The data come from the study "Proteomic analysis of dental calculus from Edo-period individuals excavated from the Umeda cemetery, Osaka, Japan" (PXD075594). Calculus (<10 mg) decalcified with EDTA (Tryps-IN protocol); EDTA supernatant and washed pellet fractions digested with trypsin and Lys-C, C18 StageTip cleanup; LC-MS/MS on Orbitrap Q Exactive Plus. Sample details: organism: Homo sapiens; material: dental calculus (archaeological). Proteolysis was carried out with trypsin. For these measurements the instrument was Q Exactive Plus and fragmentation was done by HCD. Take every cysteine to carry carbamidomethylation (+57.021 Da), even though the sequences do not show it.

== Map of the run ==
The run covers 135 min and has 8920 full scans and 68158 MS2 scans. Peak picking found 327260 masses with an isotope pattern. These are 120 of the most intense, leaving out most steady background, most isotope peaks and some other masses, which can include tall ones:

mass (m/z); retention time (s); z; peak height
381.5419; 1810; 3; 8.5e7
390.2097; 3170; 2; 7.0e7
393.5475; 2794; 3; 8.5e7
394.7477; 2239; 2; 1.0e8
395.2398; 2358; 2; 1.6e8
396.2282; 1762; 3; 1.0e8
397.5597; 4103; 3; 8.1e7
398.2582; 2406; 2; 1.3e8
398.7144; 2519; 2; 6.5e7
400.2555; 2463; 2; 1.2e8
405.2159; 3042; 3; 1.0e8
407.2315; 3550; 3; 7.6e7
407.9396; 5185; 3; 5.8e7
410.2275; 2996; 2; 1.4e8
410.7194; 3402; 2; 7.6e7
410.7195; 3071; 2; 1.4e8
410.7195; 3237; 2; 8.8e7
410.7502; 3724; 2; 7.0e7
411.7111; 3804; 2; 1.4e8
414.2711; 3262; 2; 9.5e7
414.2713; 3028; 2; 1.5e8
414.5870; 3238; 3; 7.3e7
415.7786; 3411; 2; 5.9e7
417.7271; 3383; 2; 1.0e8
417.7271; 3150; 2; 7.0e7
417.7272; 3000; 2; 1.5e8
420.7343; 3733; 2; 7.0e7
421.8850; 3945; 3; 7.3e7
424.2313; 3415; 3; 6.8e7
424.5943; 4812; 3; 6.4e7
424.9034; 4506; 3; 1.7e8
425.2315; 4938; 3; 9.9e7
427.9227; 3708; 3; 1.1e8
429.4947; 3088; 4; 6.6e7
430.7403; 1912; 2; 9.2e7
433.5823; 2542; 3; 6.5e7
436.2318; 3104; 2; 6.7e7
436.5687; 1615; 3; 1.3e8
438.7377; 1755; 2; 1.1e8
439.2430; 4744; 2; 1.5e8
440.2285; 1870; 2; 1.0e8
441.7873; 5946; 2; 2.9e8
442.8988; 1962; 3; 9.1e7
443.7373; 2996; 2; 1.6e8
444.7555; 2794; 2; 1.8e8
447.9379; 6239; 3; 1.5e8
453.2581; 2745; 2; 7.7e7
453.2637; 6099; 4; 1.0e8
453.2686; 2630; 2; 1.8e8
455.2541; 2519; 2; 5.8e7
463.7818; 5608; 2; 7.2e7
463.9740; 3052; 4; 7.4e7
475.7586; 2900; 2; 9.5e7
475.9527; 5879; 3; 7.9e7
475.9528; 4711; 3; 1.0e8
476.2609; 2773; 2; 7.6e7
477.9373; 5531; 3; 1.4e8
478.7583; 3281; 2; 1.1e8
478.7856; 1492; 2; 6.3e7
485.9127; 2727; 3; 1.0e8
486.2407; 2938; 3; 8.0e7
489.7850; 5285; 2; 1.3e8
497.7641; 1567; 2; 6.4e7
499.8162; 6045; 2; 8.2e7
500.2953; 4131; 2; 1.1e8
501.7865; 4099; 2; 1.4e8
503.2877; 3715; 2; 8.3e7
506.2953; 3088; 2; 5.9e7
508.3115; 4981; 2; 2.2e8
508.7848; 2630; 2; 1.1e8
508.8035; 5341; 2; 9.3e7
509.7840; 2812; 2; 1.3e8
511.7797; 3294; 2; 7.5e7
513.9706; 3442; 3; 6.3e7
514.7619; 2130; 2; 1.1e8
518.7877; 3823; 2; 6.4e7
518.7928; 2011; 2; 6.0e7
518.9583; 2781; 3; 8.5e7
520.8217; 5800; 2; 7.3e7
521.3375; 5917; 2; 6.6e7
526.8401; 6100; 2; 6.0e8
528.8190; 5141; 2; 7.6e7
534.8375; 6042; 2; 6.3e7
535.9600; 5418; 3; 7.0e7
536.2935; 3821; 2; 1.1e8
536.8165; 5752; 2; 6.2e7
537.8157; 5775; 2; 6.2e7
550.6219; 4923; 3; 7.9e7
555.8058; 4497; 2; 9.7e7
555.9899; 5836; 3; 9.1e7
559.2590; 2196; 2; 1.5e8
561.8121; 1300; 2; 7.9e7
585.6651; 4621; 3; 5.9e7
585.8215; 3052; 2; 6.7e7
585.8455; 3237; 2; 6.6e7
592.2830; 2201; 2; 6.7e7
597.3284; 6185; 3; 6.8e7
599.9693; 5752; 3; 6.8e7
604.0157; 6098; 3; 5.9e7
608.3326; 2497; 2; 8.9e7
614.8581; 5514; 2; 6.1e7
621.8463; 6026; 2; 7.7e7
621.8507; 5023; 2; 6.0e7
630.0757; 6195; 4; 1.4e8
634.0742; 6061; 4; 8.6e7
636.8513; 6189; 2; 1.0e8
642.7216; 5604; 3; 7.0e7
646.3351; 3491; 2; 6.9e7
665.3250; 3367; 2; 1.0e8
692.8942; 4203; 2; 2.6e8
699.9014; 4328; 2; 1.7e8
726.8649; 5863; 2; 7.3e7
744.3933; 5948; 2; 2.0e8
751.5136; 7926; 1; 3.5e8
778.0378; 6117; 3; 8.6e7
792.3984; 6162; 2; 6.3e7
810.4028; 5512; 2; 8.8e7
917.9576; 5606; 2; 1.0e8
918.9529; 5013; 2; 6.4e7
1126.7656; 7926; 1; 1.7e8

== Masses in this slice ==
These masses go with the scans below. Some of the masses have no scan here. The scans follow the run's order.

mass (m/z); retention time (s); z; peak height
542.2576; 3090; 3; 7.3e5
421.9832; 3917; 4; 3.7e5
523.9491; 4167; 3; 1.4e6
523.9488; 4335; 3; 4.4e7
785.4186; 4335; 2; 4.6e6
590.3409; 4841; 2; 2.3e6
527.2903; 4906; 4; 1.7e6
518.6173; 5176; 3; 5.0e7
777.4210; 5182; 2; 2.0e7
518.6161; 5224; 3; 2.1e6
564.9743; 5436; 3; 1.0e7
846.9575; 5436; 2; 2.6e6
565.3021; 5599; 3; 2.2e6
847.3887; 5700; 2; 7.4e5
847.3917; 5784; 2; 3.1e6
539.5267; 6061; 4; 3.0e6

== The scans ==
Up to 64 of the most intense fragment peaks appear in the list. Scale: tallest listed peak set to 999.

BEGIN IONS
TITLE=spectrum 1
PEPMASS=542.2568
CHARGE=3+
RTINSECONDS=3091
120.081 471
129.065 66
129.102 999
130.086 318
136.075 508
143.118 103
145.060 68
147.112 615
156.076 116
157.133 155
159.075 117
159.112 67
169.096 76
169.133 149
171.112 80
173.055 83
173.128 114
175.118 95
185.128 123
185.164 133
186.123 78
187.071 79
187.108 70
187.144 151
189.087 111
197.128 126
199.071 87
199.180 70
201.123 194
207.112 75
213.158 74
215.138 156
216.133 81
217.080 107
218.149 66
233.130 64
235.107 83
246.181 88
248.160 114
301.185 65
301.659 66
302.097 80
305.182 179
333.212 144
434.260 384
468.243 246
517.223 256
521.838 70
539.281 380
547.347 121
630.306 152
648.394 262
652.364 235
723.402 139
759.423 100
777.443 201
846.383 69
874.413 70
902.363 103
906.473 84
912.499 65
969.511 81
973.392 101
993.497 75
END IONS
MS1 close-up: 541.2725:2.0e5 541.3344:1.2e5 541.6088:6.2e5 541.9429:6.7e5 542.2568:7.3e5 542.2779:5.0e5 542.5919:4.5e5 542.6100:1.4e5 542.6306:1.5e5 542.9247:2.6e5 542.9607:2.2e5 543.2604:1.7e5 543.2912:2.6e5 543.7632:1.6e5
Hits:
* N(deam)GTFHSEQALAYGTK [95%]
Peaks accounted for:
147.112: y1
248.160: y2
305.182: y3
468.243: y4
539.281: y5
652.364: y6
723.402: y7
173.055: b2
902.363: b8
973.392: b9
129.102: y1-H2O
130.086: y1-NH3
145.060: a2
120.081: immonium F
136.075: immonium Y

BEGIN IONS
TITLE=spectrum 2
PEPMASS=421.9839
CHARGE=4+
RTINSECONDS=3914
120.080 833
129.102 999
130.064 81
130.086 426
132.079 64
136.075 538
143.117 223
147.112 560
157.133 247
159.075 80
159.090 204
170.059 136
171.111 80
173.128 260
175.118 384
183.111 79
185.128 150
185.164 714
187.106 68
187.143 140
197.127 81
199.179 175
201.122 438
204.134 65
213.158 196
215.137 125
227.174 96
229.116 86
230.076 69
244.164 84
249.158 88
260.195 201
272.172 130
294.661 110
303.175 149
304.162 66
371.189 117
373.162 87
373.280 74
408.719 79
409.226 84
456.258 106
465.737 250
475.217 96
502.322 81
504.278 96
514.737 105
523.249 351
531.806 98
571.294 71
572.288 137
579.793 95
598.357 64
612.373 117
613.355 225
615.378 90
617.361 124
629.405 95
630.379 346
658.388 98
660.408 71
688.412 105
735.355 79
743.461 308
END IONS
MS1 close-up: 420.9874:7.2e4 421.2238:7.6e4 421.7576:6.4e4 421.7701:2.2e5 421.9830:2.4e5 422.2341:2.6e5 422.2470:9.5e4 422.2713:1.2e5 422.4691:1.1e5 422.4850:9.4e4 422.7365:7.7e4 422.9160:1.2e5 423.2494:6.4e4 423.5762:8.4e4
Hits:
* VKWILDNVEGARER [90%]
Peaks accounted for:
175.118: y1
304.162: y2
294.661: y5^2
408.719: y7^2
465.737: y8^2
523.249: y9^2
579.793: y10^2
504.278: b13^3
571.294: y5-NH3
514.737: y9-NH3^2
159.090: immonium W

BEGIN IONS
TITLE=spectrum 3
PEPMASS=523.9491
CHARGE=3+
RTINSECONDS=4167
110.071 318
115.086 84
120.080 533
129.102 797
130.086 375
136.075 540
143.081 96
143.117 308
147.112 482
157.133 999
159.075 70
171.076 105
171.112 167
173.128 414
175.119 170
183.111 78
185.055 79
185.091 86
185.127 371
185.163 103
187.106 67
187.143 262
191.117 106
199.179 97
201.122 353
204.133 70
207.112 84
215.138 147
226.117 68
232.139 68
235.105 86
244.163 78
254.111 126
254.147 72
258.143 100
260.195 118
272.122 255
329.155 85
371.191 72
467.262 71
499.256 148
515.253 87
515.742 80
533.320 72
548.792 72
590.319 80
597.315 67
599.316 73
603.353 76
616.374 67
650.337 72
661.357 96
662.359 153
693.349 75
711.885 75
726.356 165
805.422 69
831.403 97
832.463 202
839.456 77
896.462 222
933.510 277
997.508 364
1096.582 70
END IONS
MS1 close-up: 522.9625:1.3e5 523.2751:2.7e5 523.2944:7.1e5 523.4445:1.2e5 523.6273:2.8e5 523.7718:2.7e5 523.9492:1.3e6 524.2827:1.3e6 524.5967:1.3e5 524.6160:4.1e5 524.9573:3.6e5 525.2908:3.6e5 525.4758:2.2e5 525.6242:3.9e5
Hits:
* ALSTTVTGIEM(ox)FRK [99%]
Peaks accounted for:
147.112: y1
597.315: y4
726.356: y5
896.462: y7
997.508: y8
499.256: y8^2
1096.582: y9
548.792: y9^2
599.316: y10^2
693.349: y12^2
185.127: b2
129.102: y1-H2O
130.086: y1-NH3
533.320: y4-CH4SO
662.359: y5-CH4SO
832.463: y7-CH4SO
933.510: y8-CH4SO
467.262: y8-CH4SO^2
661.357: y12-CH4SO^2
254.147: b3-H2O
157.133: a2
244.163: a3
258.143: internal VTG
120.080: immonium F

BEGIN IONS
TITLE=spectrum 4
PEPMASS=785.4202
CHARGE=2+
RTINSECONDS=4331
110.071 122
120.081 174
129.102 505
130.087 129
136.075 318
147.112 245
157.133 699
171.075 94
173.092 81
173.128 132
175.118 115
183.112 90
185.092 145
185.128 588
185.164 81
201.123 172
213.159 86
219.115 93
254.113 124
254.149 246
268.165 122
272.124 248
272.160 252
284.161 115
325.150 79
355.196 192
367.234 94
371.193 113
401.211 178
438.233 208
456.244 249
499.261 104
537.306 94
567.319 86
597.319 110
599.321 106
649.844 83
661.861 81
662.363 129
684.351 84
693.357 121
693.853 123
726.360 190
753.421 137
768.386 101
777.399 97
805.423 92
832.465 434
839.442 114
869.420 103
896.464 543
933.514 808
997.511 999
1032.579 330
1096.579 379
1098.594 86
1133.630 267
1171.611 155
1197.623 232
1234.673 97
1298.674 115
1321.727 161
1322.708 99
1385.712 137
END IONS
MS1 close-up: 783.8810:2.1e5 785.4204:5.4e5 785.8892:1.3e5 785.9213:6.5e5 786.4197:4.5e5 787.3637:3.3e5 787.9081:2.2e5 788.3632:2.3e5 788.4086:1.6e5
The same neutral mass as scan 3, at another charge, but 3 min later. Shared peaks include that scan's y4, y5, y7, y8, y8^2, y9, y10^2 and y12^2.
Hits:
* ALSTTVTGIEM(ox)FRK [99%]
Peaks accounted for:
147.112: y1
597.319: y4
726.360: y5
839.442: y6
896.464: y7
997.511: y8
499.261: y8^2
1096.579: y9
1197.623: y10
599.321: y10^2
1298.674: y11
649.844: y11^2
1385.712: y12
693.357: y12^2
185.128: b2
272.160: b3
129.102: y1-H2O
130.087: y1-NH3
662.363: y5-CH4SO
832.465: y7-CH4SO
933.514: y8-CH4SO
1032.579: y9-CH4SO
1133.630: y10-CH4SO
567.319: y10-CH4SO^2
1234.673: y11-CH4SO
684.351: y12-H2O^2
254.149: b3-H2O
355.196: b4-H2O
456.244: b5-H2O
157.133: a2
753.421: precursor-CH4SO^2
173.128: internal LS-CO
183.112: internal LS-H2O
201.123: internal LS
120.081: immonium F
693.853: y12^2 M+1

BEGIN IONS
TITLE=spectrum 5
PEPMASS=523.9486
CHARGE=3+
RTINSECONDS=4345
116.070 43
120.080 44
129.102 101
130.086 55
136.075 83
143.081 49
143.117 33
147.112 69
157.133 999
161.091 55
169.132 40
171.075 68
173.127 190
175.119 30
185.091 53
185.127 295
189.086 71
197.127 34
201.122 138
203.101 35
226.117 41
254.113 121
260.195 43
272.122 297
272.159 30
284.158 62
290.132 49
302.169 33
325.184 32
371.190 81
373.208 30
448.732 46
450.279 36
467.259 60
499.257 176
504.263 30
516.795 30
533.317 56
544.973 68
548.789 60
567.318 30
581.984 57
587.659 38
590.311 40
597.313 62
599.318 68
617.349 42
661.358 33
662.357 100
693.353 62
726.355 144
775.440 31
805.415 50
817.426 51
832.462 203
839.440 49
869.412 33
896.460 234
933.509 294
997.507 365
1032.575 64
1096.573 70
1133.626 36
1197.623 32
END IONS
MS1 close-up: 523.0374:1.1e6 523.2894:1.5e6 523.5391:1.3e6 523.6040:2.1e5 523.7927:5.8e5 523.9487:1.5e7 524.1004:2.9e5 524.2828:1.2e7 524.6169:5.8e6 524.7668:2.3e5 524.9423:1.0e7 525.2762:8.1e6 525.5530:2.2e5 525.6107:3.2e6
The same precursor as scan 3, but 3 min later. The peaks in common include that scan's y5, y7, y8, y8^2, y9, y9^2, y10^2 and y12^2.
Hits:
* ALSTTVTGIEM(ox)FRK [99%]
Peaks accounted for:
147.112: y1
450.279: y3
597.313: y4
726.355: y5
839.440: y6
896.460: y7
448.732: y7^2
997.507: y8
499.257: y8^2
1096.573: y9
548.789: y9^2
1197.623: y10
599.318: y10^2
693.353: y12^2
185.127: b2
272.159: b3
373.208: b4
129.102: y1-H2O
130.086: y1-NH3
533.317: y4-CH4SO
662.357: y5-CH4SO
775.440: y6-CH4SO
832.462: y7-CH4SO
933.509: y8-CH4SO
467.259: y8-CH4SO^2
1032.575: y9-CH4SO
516.795: y9-CH4SO^2
1133.626: y10-CH4SO
567.318: y10-CH4SO^2
590.311: y10-H2O^2
661.358: y12-CH4SO^2
157.133: a2
161.091: internal ST-CO
171.075: internal ST-H2O
173.127: internal LS-CO
185.091: internal TT-H2O
189.086: internal ST
201.122: internal LS
203.101: internal TT
272.122: internal STT-H2O
284.158: internal LST-H2O
290.132: internal STT
302.169: internal LST
120.080: immonium F

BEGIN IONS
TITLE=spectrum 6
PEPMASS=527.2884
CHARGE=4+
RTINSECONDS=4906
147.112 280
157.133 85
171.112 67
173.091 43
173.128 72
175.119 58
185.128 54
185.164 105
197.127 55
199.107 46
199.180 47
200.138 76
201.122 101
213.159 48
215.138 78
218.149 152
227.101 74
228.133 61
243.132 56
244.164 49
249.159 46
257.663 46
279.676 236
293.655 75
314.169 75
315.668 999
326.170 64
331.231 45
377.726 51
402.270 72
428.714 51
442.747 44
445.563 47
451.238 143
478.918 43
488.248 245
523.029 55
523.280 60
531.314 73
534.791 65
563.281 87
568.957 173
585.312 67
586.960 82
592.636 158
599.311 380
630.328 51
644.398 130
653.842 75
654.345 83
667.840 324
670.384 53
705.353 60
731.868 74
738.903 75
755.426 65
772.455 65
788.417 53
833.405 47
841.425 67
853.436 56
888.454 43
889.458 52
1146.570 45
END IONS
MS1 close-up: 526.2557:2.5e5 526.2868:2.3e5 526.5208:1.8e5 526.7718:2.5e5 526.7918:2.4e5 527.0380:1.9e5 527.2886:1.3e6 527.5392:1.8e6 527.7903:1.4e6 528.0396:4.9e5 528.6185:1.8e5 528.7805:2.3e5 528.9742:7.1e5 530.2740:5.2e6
Hits: unknown

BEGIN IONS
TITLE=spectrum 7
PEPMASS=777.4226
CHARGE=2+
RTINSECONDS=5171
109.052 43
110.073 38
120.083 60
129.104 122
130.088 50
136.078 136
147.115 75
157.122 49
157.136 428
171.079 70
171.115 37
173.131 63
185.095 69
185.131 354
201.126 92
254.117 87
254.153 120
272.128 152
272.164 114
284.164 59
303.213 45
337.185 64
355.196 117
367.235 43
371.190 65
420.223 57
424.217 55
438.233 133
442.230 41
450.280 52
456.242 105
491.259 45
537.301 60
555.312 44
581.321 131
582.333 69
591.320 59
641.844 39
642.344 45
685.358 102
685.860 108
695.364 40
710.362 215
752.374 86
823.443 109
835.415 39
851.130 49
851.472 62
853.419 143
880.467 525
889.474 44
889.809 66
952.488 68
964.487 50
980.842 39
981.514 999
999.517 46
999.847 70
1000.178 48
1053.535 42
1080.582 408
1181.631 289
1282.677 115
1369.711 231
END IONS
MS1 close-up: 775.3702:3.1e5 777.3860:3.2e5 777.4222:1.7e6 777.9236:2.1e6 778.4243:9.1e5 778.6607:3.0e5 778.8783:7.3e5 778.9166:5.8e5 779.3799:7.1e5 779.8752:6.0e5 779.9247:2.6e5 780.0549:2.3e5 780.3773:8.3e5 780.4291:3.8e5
Relative to scan 5, this peptide measures about 15.99 Da lighter. Recurring here: scan 5's y3. Shifted by that mass: that scan's y4 to 581.321, y5 to 710.362, y6 to 823.443, y7 to 880.467, y8 to 981.514.
Hits:
* ALSTTVTGIEMFRK [99%]
Peaks accounted for:
303.213: y2
450.280: y3
581.321: y4
710.362: y5
823.443: y6
880.467: y7
981.514: y8
491.259: y8^2
1080.582: y9
1181.631: y10
591.320: y10^2
1282.677: y11
641.844: y11^2
1369.711: y12
685.358: y12^2
964.487: y8-NH3
355.196: b4-H2O
456.242: b5-H2O
555.312: b6-H2O
695.364: b13-H2O^2
642.344: y11^2 M+1
685.860: y12^2 M+1

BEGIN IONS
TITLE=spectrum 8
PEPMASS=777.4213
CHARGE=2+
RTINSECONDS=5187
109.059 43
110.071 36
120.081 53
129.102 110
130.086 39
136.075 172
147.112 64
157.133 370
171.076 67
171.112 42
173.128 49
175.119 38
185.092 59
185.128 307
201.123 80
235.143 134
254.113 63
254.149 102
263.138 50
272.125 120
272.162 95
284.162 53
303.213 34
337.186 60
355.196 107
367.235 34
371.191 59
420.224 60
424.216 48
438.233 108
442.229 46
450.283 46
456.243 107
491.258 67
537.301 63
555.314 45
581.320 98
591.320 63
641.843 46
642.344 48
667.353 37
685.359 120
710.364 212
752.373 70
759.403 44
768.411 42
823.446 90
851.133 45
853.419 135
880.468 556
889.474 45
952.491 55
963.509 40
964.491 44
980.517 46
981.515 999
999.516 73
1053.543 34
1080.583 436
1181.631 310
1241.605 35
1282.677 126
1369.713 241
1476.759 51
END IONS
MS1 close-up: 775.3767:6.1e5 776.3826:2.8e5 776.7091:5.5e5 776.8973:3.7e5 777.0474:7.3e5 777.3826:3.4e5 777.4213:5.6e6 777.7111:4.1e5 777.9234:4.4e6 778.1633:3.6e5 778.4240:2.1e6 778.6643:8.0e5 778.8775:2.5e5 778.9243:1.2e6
The same precursor as scan 7 and at about the same time. Shared peaks include that scan's y8^2, y9, y10, y10^2, y11, y11^2, y12 and y12^2.
Hits:
* ALSTTVTGIEMFRK [99%]
Peaks accounted for:
147.112: y1
303.213: y2
450.283: y3
581.320: y4
710.364: y5
823.446: y6
880.468: y7
981.515: y8
491.258: y8^2
1080.583: y9
1181.631: y10
591.320: y10^2
1282.677: y11
641.843: y11^2
1369.713: y12
685.359: y12^2
185.128: b2
272.162: b3
129.102: y1-H2O
130.086: y1-NH3
963.509: y8-H2O
964.491: y8-NH3
254.149: b3-H2O
355.196: b4-H2O
456.243: b5-H2O
555.314: b6-H2O
157.133: a2
768.411: precursor-H2O^2
171.112: internal GI
173.128: internal LS-CO
201.123: internal LS
120.081: immonium F
642.344: y11^2 M+1

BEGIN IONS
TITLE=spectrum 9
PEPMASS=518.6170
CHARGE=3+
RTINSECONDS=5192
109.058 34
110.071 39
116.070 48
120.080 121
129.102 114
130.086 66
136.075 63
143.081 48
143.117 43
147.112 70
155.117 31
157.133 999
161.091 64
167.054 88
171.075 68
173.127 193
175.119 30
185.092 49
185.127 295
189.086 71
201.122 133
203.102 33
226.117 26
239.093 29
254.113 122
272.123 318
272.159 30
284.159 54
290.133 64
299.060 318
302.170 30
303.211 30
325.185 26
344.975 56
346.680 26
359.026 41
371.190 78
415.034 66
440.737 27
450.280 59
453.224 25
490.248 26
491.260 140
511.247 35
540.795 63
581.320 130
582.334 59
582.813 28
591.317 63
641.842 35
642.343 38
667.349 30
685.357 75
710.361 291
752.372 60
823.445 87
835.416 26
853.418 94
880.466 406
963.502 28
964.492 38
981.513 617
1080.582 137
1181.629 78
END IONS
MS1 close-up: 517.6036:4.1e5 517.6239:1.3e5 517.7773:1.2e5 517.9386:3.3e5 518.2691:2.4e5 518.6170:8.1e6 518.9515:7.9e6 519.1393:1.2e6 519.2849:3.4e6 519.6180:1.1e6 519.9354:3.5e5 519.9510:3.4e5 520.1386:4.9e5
The same neutral mass as scan 8, at another charge and at about the same time. Shared peaks include that scan's y7, y8, y8^2, y9, y10, y10^2, y11^2 and y12^2.
Hits:
* ALSTTVTGIEMFRK [99%]
Peaks accounted for:
147.112: y1
303.211: y2
450.280: y3
581.320: y4
710.361: y5
823.445: y6
880.466: y7
440.737: y7^2
981.513: y8
491.260: y8^2
1080.582: y9
540.795: y9^2
1181.629: y10
591.317: y10^2
641.842: y11^2
685.357: y12^2
185.127: b2
272.159: b3
129.102: y1-H2O
130.086: y1-NH3
346.680: y5-H2O^2
963.502: y8-H2O
964.492: y8-NH3
157.133: a2
161.091: internal ST-CO
171.075: internal ST-H2O
173.127: internal LS-CO
185.092: internal TT-H2O
189.086: internal ST
201.122: internal LS
203.102: internal TT
272.123: internal STT-H2O
284.159: internal LST-H2O
290.133: internal STT
302.170: internal LST
120.080: immonium F
642.343: y11^2 M+1

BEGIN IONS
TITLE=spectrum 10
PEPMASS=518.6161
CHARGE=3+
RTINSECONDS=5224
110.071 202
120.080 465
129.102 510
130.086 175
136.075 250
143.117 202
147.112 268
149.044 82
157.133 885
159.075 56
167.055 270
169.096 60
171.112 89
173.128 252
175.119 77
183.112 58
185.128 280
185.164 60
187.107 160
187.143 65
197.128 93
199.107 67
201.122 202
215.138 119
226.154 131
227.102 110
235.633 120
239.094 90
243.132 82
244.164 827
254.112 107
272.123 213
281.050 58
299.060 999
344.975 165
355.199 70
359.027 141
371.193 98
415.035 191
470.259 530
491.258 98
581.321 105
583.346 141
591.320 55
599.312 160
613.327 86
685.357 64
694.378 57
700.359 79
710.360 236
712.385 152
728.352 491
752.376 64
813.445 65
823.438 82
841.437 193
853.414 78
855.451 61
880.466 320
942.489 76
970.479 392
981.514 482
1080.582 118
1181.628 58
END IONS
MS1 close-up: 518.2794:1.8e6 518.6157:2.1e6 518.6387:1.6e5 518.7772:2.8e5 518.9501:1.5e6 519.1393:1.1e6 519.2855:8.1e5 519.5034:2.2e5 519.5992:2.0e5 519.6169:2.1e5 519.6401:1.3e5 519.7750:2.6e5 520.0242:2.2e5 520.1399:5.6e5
Same neutral mass as scan 8, at another charge. Recurring here: that scan's y6, y7, y8, y8^2, y9, y10, y10^2 and y12^2.
Hits:
* ALSTTVTGIEMFRK [99%]
Peaks accounted for:
147.112: y1
581.321: y4
710.360: y5
823.438: y6
880.466: y7
981.514: y8
491.258: y8^2
1080.582: y9
1181.628: y10
591.320: y10^2
685.357: y12^2
185.128: b2
129.102: y1-H2O
130.086: y1-NH3
355.199: b4-H2O
157.133: a2
244.164: a3
120.080: immonium F

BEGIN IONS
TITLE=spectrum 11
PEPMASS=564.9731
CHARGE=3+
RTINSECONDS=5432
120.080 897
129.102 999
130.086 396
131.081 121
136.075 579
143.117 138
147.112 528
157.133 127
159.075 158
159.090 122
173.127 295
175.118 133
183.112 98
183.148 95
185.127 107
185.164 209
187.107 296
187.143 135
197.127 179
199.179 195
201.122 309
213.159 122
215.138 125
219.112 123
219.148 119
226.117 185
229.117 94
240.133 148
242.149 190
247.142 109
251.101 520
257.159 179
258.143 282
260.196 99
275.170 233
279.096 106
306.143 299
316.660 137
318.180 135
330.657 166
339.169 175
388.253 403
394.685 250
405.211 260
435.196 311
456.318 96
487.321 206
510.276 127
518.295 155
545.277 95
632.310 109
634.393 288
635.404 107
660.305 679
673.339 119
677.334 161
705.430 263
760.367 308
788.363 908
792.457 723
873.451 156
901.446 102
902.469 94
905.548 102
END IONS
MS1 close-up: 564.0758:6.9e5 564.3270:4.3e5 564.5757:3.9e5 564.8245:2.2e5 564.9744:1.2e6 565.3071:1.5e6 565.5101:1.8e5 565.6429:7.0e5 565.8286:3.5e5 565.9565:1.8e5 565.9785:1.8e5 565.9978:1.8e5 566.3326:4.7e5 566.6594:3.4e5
Hits:
* DYRPQQISAFVLQK [99%]
Peaks accounted for:
147.112: y1
275.170: y2
388.253: y3
487.321: y4
634.393: y5
705.430: y6
792.457: y7
905.548: y8
279.096: b2
435.196: b3
660.305: b5
330.657: b5^2
788.363: b6
394.685: b6^2
901.446: b7
129.102: y1-H2O
130.086: y1-NH3
257.159: y2-H2O
258.143: y2-NH3
251.101: a2
632.310: a5
760.367: a6
873.451: a7
131.081: internal SA-CO
159.075: internal SA
173.127: internal IS-CO
183.112: internal IS-H2O
185.164: internal VL-CO
201.122: internal IS
213.159: internal VL
219.112: internal AF
219.148: internal FV-CO
226.117: internal PQ
242.149: internal QI
247.142: internal FV
306.143: internal SAF
318.180: internal AFV
405.211: internal SAFV
510.276: internal RPQQ
545.277: internal YRPQ
120.080: immonium F
136.075: immonium Y

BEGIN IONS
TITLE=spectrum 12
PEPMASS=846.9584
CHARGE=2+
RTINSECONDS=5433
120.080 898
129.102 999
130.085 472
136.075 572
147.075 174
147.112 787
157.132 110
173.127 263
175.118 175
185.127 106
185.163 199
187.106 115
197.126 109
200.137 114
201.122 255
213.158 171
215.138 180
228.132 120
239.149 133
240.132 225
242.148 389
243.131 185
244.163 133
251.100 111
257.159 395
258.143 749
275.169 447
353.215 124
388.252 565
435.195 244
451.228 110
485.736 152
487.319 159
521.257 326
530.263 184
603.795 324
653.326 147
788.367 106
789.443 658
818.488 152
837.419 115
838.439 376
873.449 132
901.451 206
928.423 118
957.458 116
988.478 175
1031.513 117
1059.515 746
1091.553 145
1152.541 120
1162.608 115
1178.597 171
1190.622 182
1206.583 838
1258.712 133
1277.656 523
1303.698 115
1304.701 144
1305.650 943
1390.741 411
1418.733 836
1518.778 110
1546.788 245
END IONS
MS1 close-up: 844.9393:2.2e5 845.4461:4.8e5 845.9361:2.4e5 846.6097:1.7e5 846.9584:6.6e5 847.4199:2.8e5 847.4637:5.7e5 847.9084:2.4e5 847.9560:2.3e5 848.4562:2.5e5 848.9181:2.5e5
The same neutral mass as scan 11, at another charge and at about the same time. Recurring here: that scan's b3, b6, b7, y1, y2, y3 and y4.
Hits:
* DYRPQQISAFVLQK [99%]
Peaks accounted for:
147.112: y1
275.169: y2
388.252: y3
487.319: y4
1258.712: y11
789.443: y13^2
435.195: b3
788.367: b6
901.451: b7
451.228: b7^2
988.478: b8
1059.515: b9
530.263: b9^2
1206.583: b10
603.795: b10^2
1305.650: b11
653.326: b11^2
1418.733: b12
1546.788: b13
129.102: y1-H2O
130.085: y1-NH3
257.159: y2-H2O
258.143: y2-NH3
485.736: b8-H2O^2
521.257: b9-H2O^2
251.100: a2
873.449: a7
1277.656: a11
1390.741: a12
838.439: precursor-NH3^2
173.127: internal IS-CO
185.163: internal VL-CO
201.122: internal IS
213.158: internal VL
242.148: internal QI
120.080: immonium F
136.075: immonium Y

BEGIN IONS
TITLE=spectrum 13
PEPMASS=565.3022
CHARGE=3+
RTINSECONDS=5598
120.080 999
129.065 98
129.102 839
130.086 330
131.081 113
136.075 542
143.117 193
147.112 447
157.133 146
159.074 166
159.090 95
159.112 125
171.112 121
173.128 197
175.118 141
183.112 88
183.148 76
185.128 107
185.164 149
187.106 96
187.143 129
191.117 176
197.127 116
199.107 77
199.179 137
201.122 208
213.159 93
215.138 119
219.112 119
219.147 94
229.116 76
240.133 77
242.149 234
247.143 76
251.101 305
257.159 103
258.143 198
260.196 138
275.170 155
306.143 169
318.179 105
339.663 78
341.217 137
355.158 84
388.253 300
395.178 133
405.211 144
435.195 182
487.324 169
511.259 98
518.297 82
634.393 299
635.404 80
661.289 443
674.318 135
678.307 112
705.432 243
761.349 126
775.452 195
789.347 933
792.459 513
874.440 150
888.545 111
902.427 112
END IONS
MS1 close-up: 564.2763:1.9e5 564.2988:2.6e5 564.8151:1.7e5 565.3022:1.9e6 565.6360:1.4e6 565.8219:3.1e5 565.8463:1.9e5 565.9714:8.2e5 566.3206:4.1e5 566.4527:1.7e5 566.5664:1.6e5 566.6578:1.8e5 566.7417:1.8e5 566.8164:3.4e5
Compared with scan 12, the neutral mass is about 0.98 Da heavier. Recurring here: that scan's b3, y1, y2, y3 and y4. Shifted by that mass: that scan's b6 to 789.347, b7 to 902.427.
Hits:
* DYRPQ(deam)QISAFVLQK [95%]
Peaks accounted for:
147.112: y1
275.170: y2
388.253: y3
487.324: y4
634.393: y5
705.432: y6
792.459: y7
435.195: b3
661.289: b5
789.347: b6
395.178: b6^2
902.427: b7
129.102: y1-H2O
130.086: y1-NH3
257.159: y2-H2O
258.143: y2-NH3
251.101: a2
761.349: a6
874.440: a7
131.081: internal SA-CO
159.074: internal SA
173.128: internal IS-CO
183.112: internal IS-H2O
185.164: internal VL-CO
191.117: internal AF-CO
201.122: internal IS
213.159: internal VL
219.112: internal AF
219.147: internal FV-CO
242.149: internal QI
247.143: internal FV
306.143: internal SAF
318.179: internal AFV
341.217: internal VLQ
355.158: internal PQ(deam)Q
405.211: internal SAFV
511.259: internal RPQ(deam)Q
120.080: immonium F
136.075: immonium Y

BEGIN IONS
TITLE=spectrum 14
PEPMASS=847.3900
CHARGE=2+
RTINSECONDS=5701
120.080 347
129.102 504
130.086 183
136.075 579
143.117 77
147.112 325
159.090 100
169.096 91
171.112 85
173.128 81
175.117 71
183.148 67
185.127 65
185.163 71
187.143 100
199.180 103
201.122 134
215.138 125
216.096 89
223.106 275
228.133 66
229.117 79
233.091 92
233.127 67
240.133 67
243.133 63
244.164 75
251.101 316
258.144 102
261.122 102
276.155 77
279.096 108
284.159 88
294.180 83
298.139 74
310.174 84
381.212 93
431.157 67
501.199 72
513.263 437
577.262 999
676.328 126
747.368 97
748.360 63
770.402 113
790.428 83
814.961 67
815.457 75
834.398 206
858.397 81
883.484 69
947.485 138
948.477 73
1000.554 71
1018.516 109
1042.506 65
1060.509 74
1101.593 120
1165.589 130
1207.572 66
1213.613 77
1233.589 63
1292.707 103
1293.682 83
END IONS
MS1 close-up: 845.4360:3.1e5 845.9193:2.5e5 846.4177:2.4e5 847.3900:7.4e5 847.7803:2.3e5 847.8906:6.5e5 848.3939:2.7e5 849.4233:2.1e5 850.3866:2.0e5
Hits:
* SYDYFALSAVPGM(ox)EK [95%]
Peaks accounted for:
147.112: y1
276.155: y2
577.262: y5
676.328: y6
747.368: y7
834.398: y8
947.485: y9
1018.516: y10
1165.589: y11
251.101: b2
129.102: y1-H2O
130.086: y1-NH3
258.144: y2-H2O
513.263: y5-CH4SO
770.402: y8-CH4SO
883.484: y9-CH4SO
1101.593: y11-CH4SO
233.091: b2-H2O
223.106: a2
143.117: internal AV-CO
171.112: internal AV
173.128: internal LS-CO
185.127: internal AL
201.122: internal LS
279.096: internal YD
431.157: internal PGM(ox)E
120.080: immonium F
136.075: immonium Y

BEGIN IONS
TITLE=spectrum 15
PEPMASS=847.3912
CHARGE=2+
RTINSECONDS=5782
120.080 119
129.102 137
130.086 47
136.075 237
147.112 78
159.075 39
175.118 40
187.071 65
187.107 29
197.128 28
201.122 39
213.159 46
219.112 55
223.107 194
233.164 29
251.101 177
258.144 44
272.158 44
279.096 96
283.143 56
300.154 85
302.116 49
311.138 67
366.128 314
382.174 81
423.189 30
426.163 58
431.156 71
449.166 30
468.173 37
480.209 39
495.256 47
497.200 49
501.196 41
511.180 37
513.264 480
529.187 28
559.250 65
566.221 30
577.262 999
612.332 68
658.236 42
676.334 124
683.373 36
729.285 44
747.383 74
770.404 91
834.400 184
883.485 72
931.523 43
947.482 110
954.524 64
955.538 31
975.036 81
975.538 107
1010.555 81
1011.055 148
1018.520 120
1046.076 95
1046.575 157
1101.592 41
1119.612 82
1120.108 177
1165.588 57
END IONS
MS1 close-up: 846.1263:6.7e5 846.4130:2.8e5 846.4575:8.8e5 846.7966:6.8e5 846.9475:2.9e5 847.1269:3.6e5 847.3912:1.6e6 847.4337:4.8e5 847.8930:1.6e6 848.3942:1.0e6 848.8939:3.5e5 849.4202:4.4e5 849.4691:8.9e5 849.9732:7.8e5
The same precursor as scan 14. Shared peaks include that scan's b2, y1, y5, y6, y8, y9, y10 and y11.
Hits:
* SYDYFALSAVPGM(ox)EK [99%]
Peaks accounted for:
147.112: y1
423.189: y3
480.209: y4
577.262: y5
676.334: y6
834.400: y8
947.482: y9
1018.520: y10
1165.588: y11
251.101: b2
366.128: b3
529.187: b4
129.102: y1-H2O
130.086: y1-NH3
258.144: y2-H2O
513.264: y5-CH4SO
559.250: y5-H2O
612.332: y6-CH4SO
683.373: y7-CH4SO
770.404: y8-CH4SO
883.485: y9-CH4SO
954.524: y10-CH4SO
1101.592: y11-CH4SO
511.180: b4-H2O
729.285: b6-H2O
223.107: a2
501.196: a4
159.075: internal SA
197.128: internal VP
201.122: internal LS
219.112: internal FA
272.158: internal ALS
279.096: internal YD
283.143: internal YF-CO
302.116: internal PGM(ox)
311.138: internal YF
382.174: internal YFA
426.163: internal DYF
431.156: internal PGM(ox)E
495.256: internal YFAL
497.200: internal DYFA
120.080: immonium F
136.075: immonium Y

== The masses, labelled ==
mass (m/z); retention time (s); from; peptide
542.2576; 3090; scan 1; N(deam)GTFHSEQALAYGTK
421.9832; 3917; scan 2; VKWILDNVEGARER
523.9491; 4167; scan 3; ALSTTVTGIEM(ox)FRK
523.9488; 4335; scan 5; ALSTTVTGIEM(ox)FRK
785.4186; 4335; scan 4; ALSTTVTGIEM(ox)FRK
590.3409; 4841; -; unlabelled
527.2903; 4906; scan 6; unlabelled
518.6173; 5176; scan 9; ALSTTVTGIEMFRK
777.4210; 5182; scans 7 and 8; ALSTTVTGIEMFRK
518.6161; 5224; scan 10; ALSTTVTGIEMFRK
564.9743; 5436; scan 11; DYRPQQISAFVLQK
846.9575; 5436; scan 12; DYRPQQISAFVLQK
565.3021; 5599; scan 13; DYRPQ(deam)QISAFVLQK
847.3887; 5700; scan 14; SYDYFALSAVPGM(ox)EK
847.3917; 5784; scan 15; SYDYFALSAVPGM(ox)EK
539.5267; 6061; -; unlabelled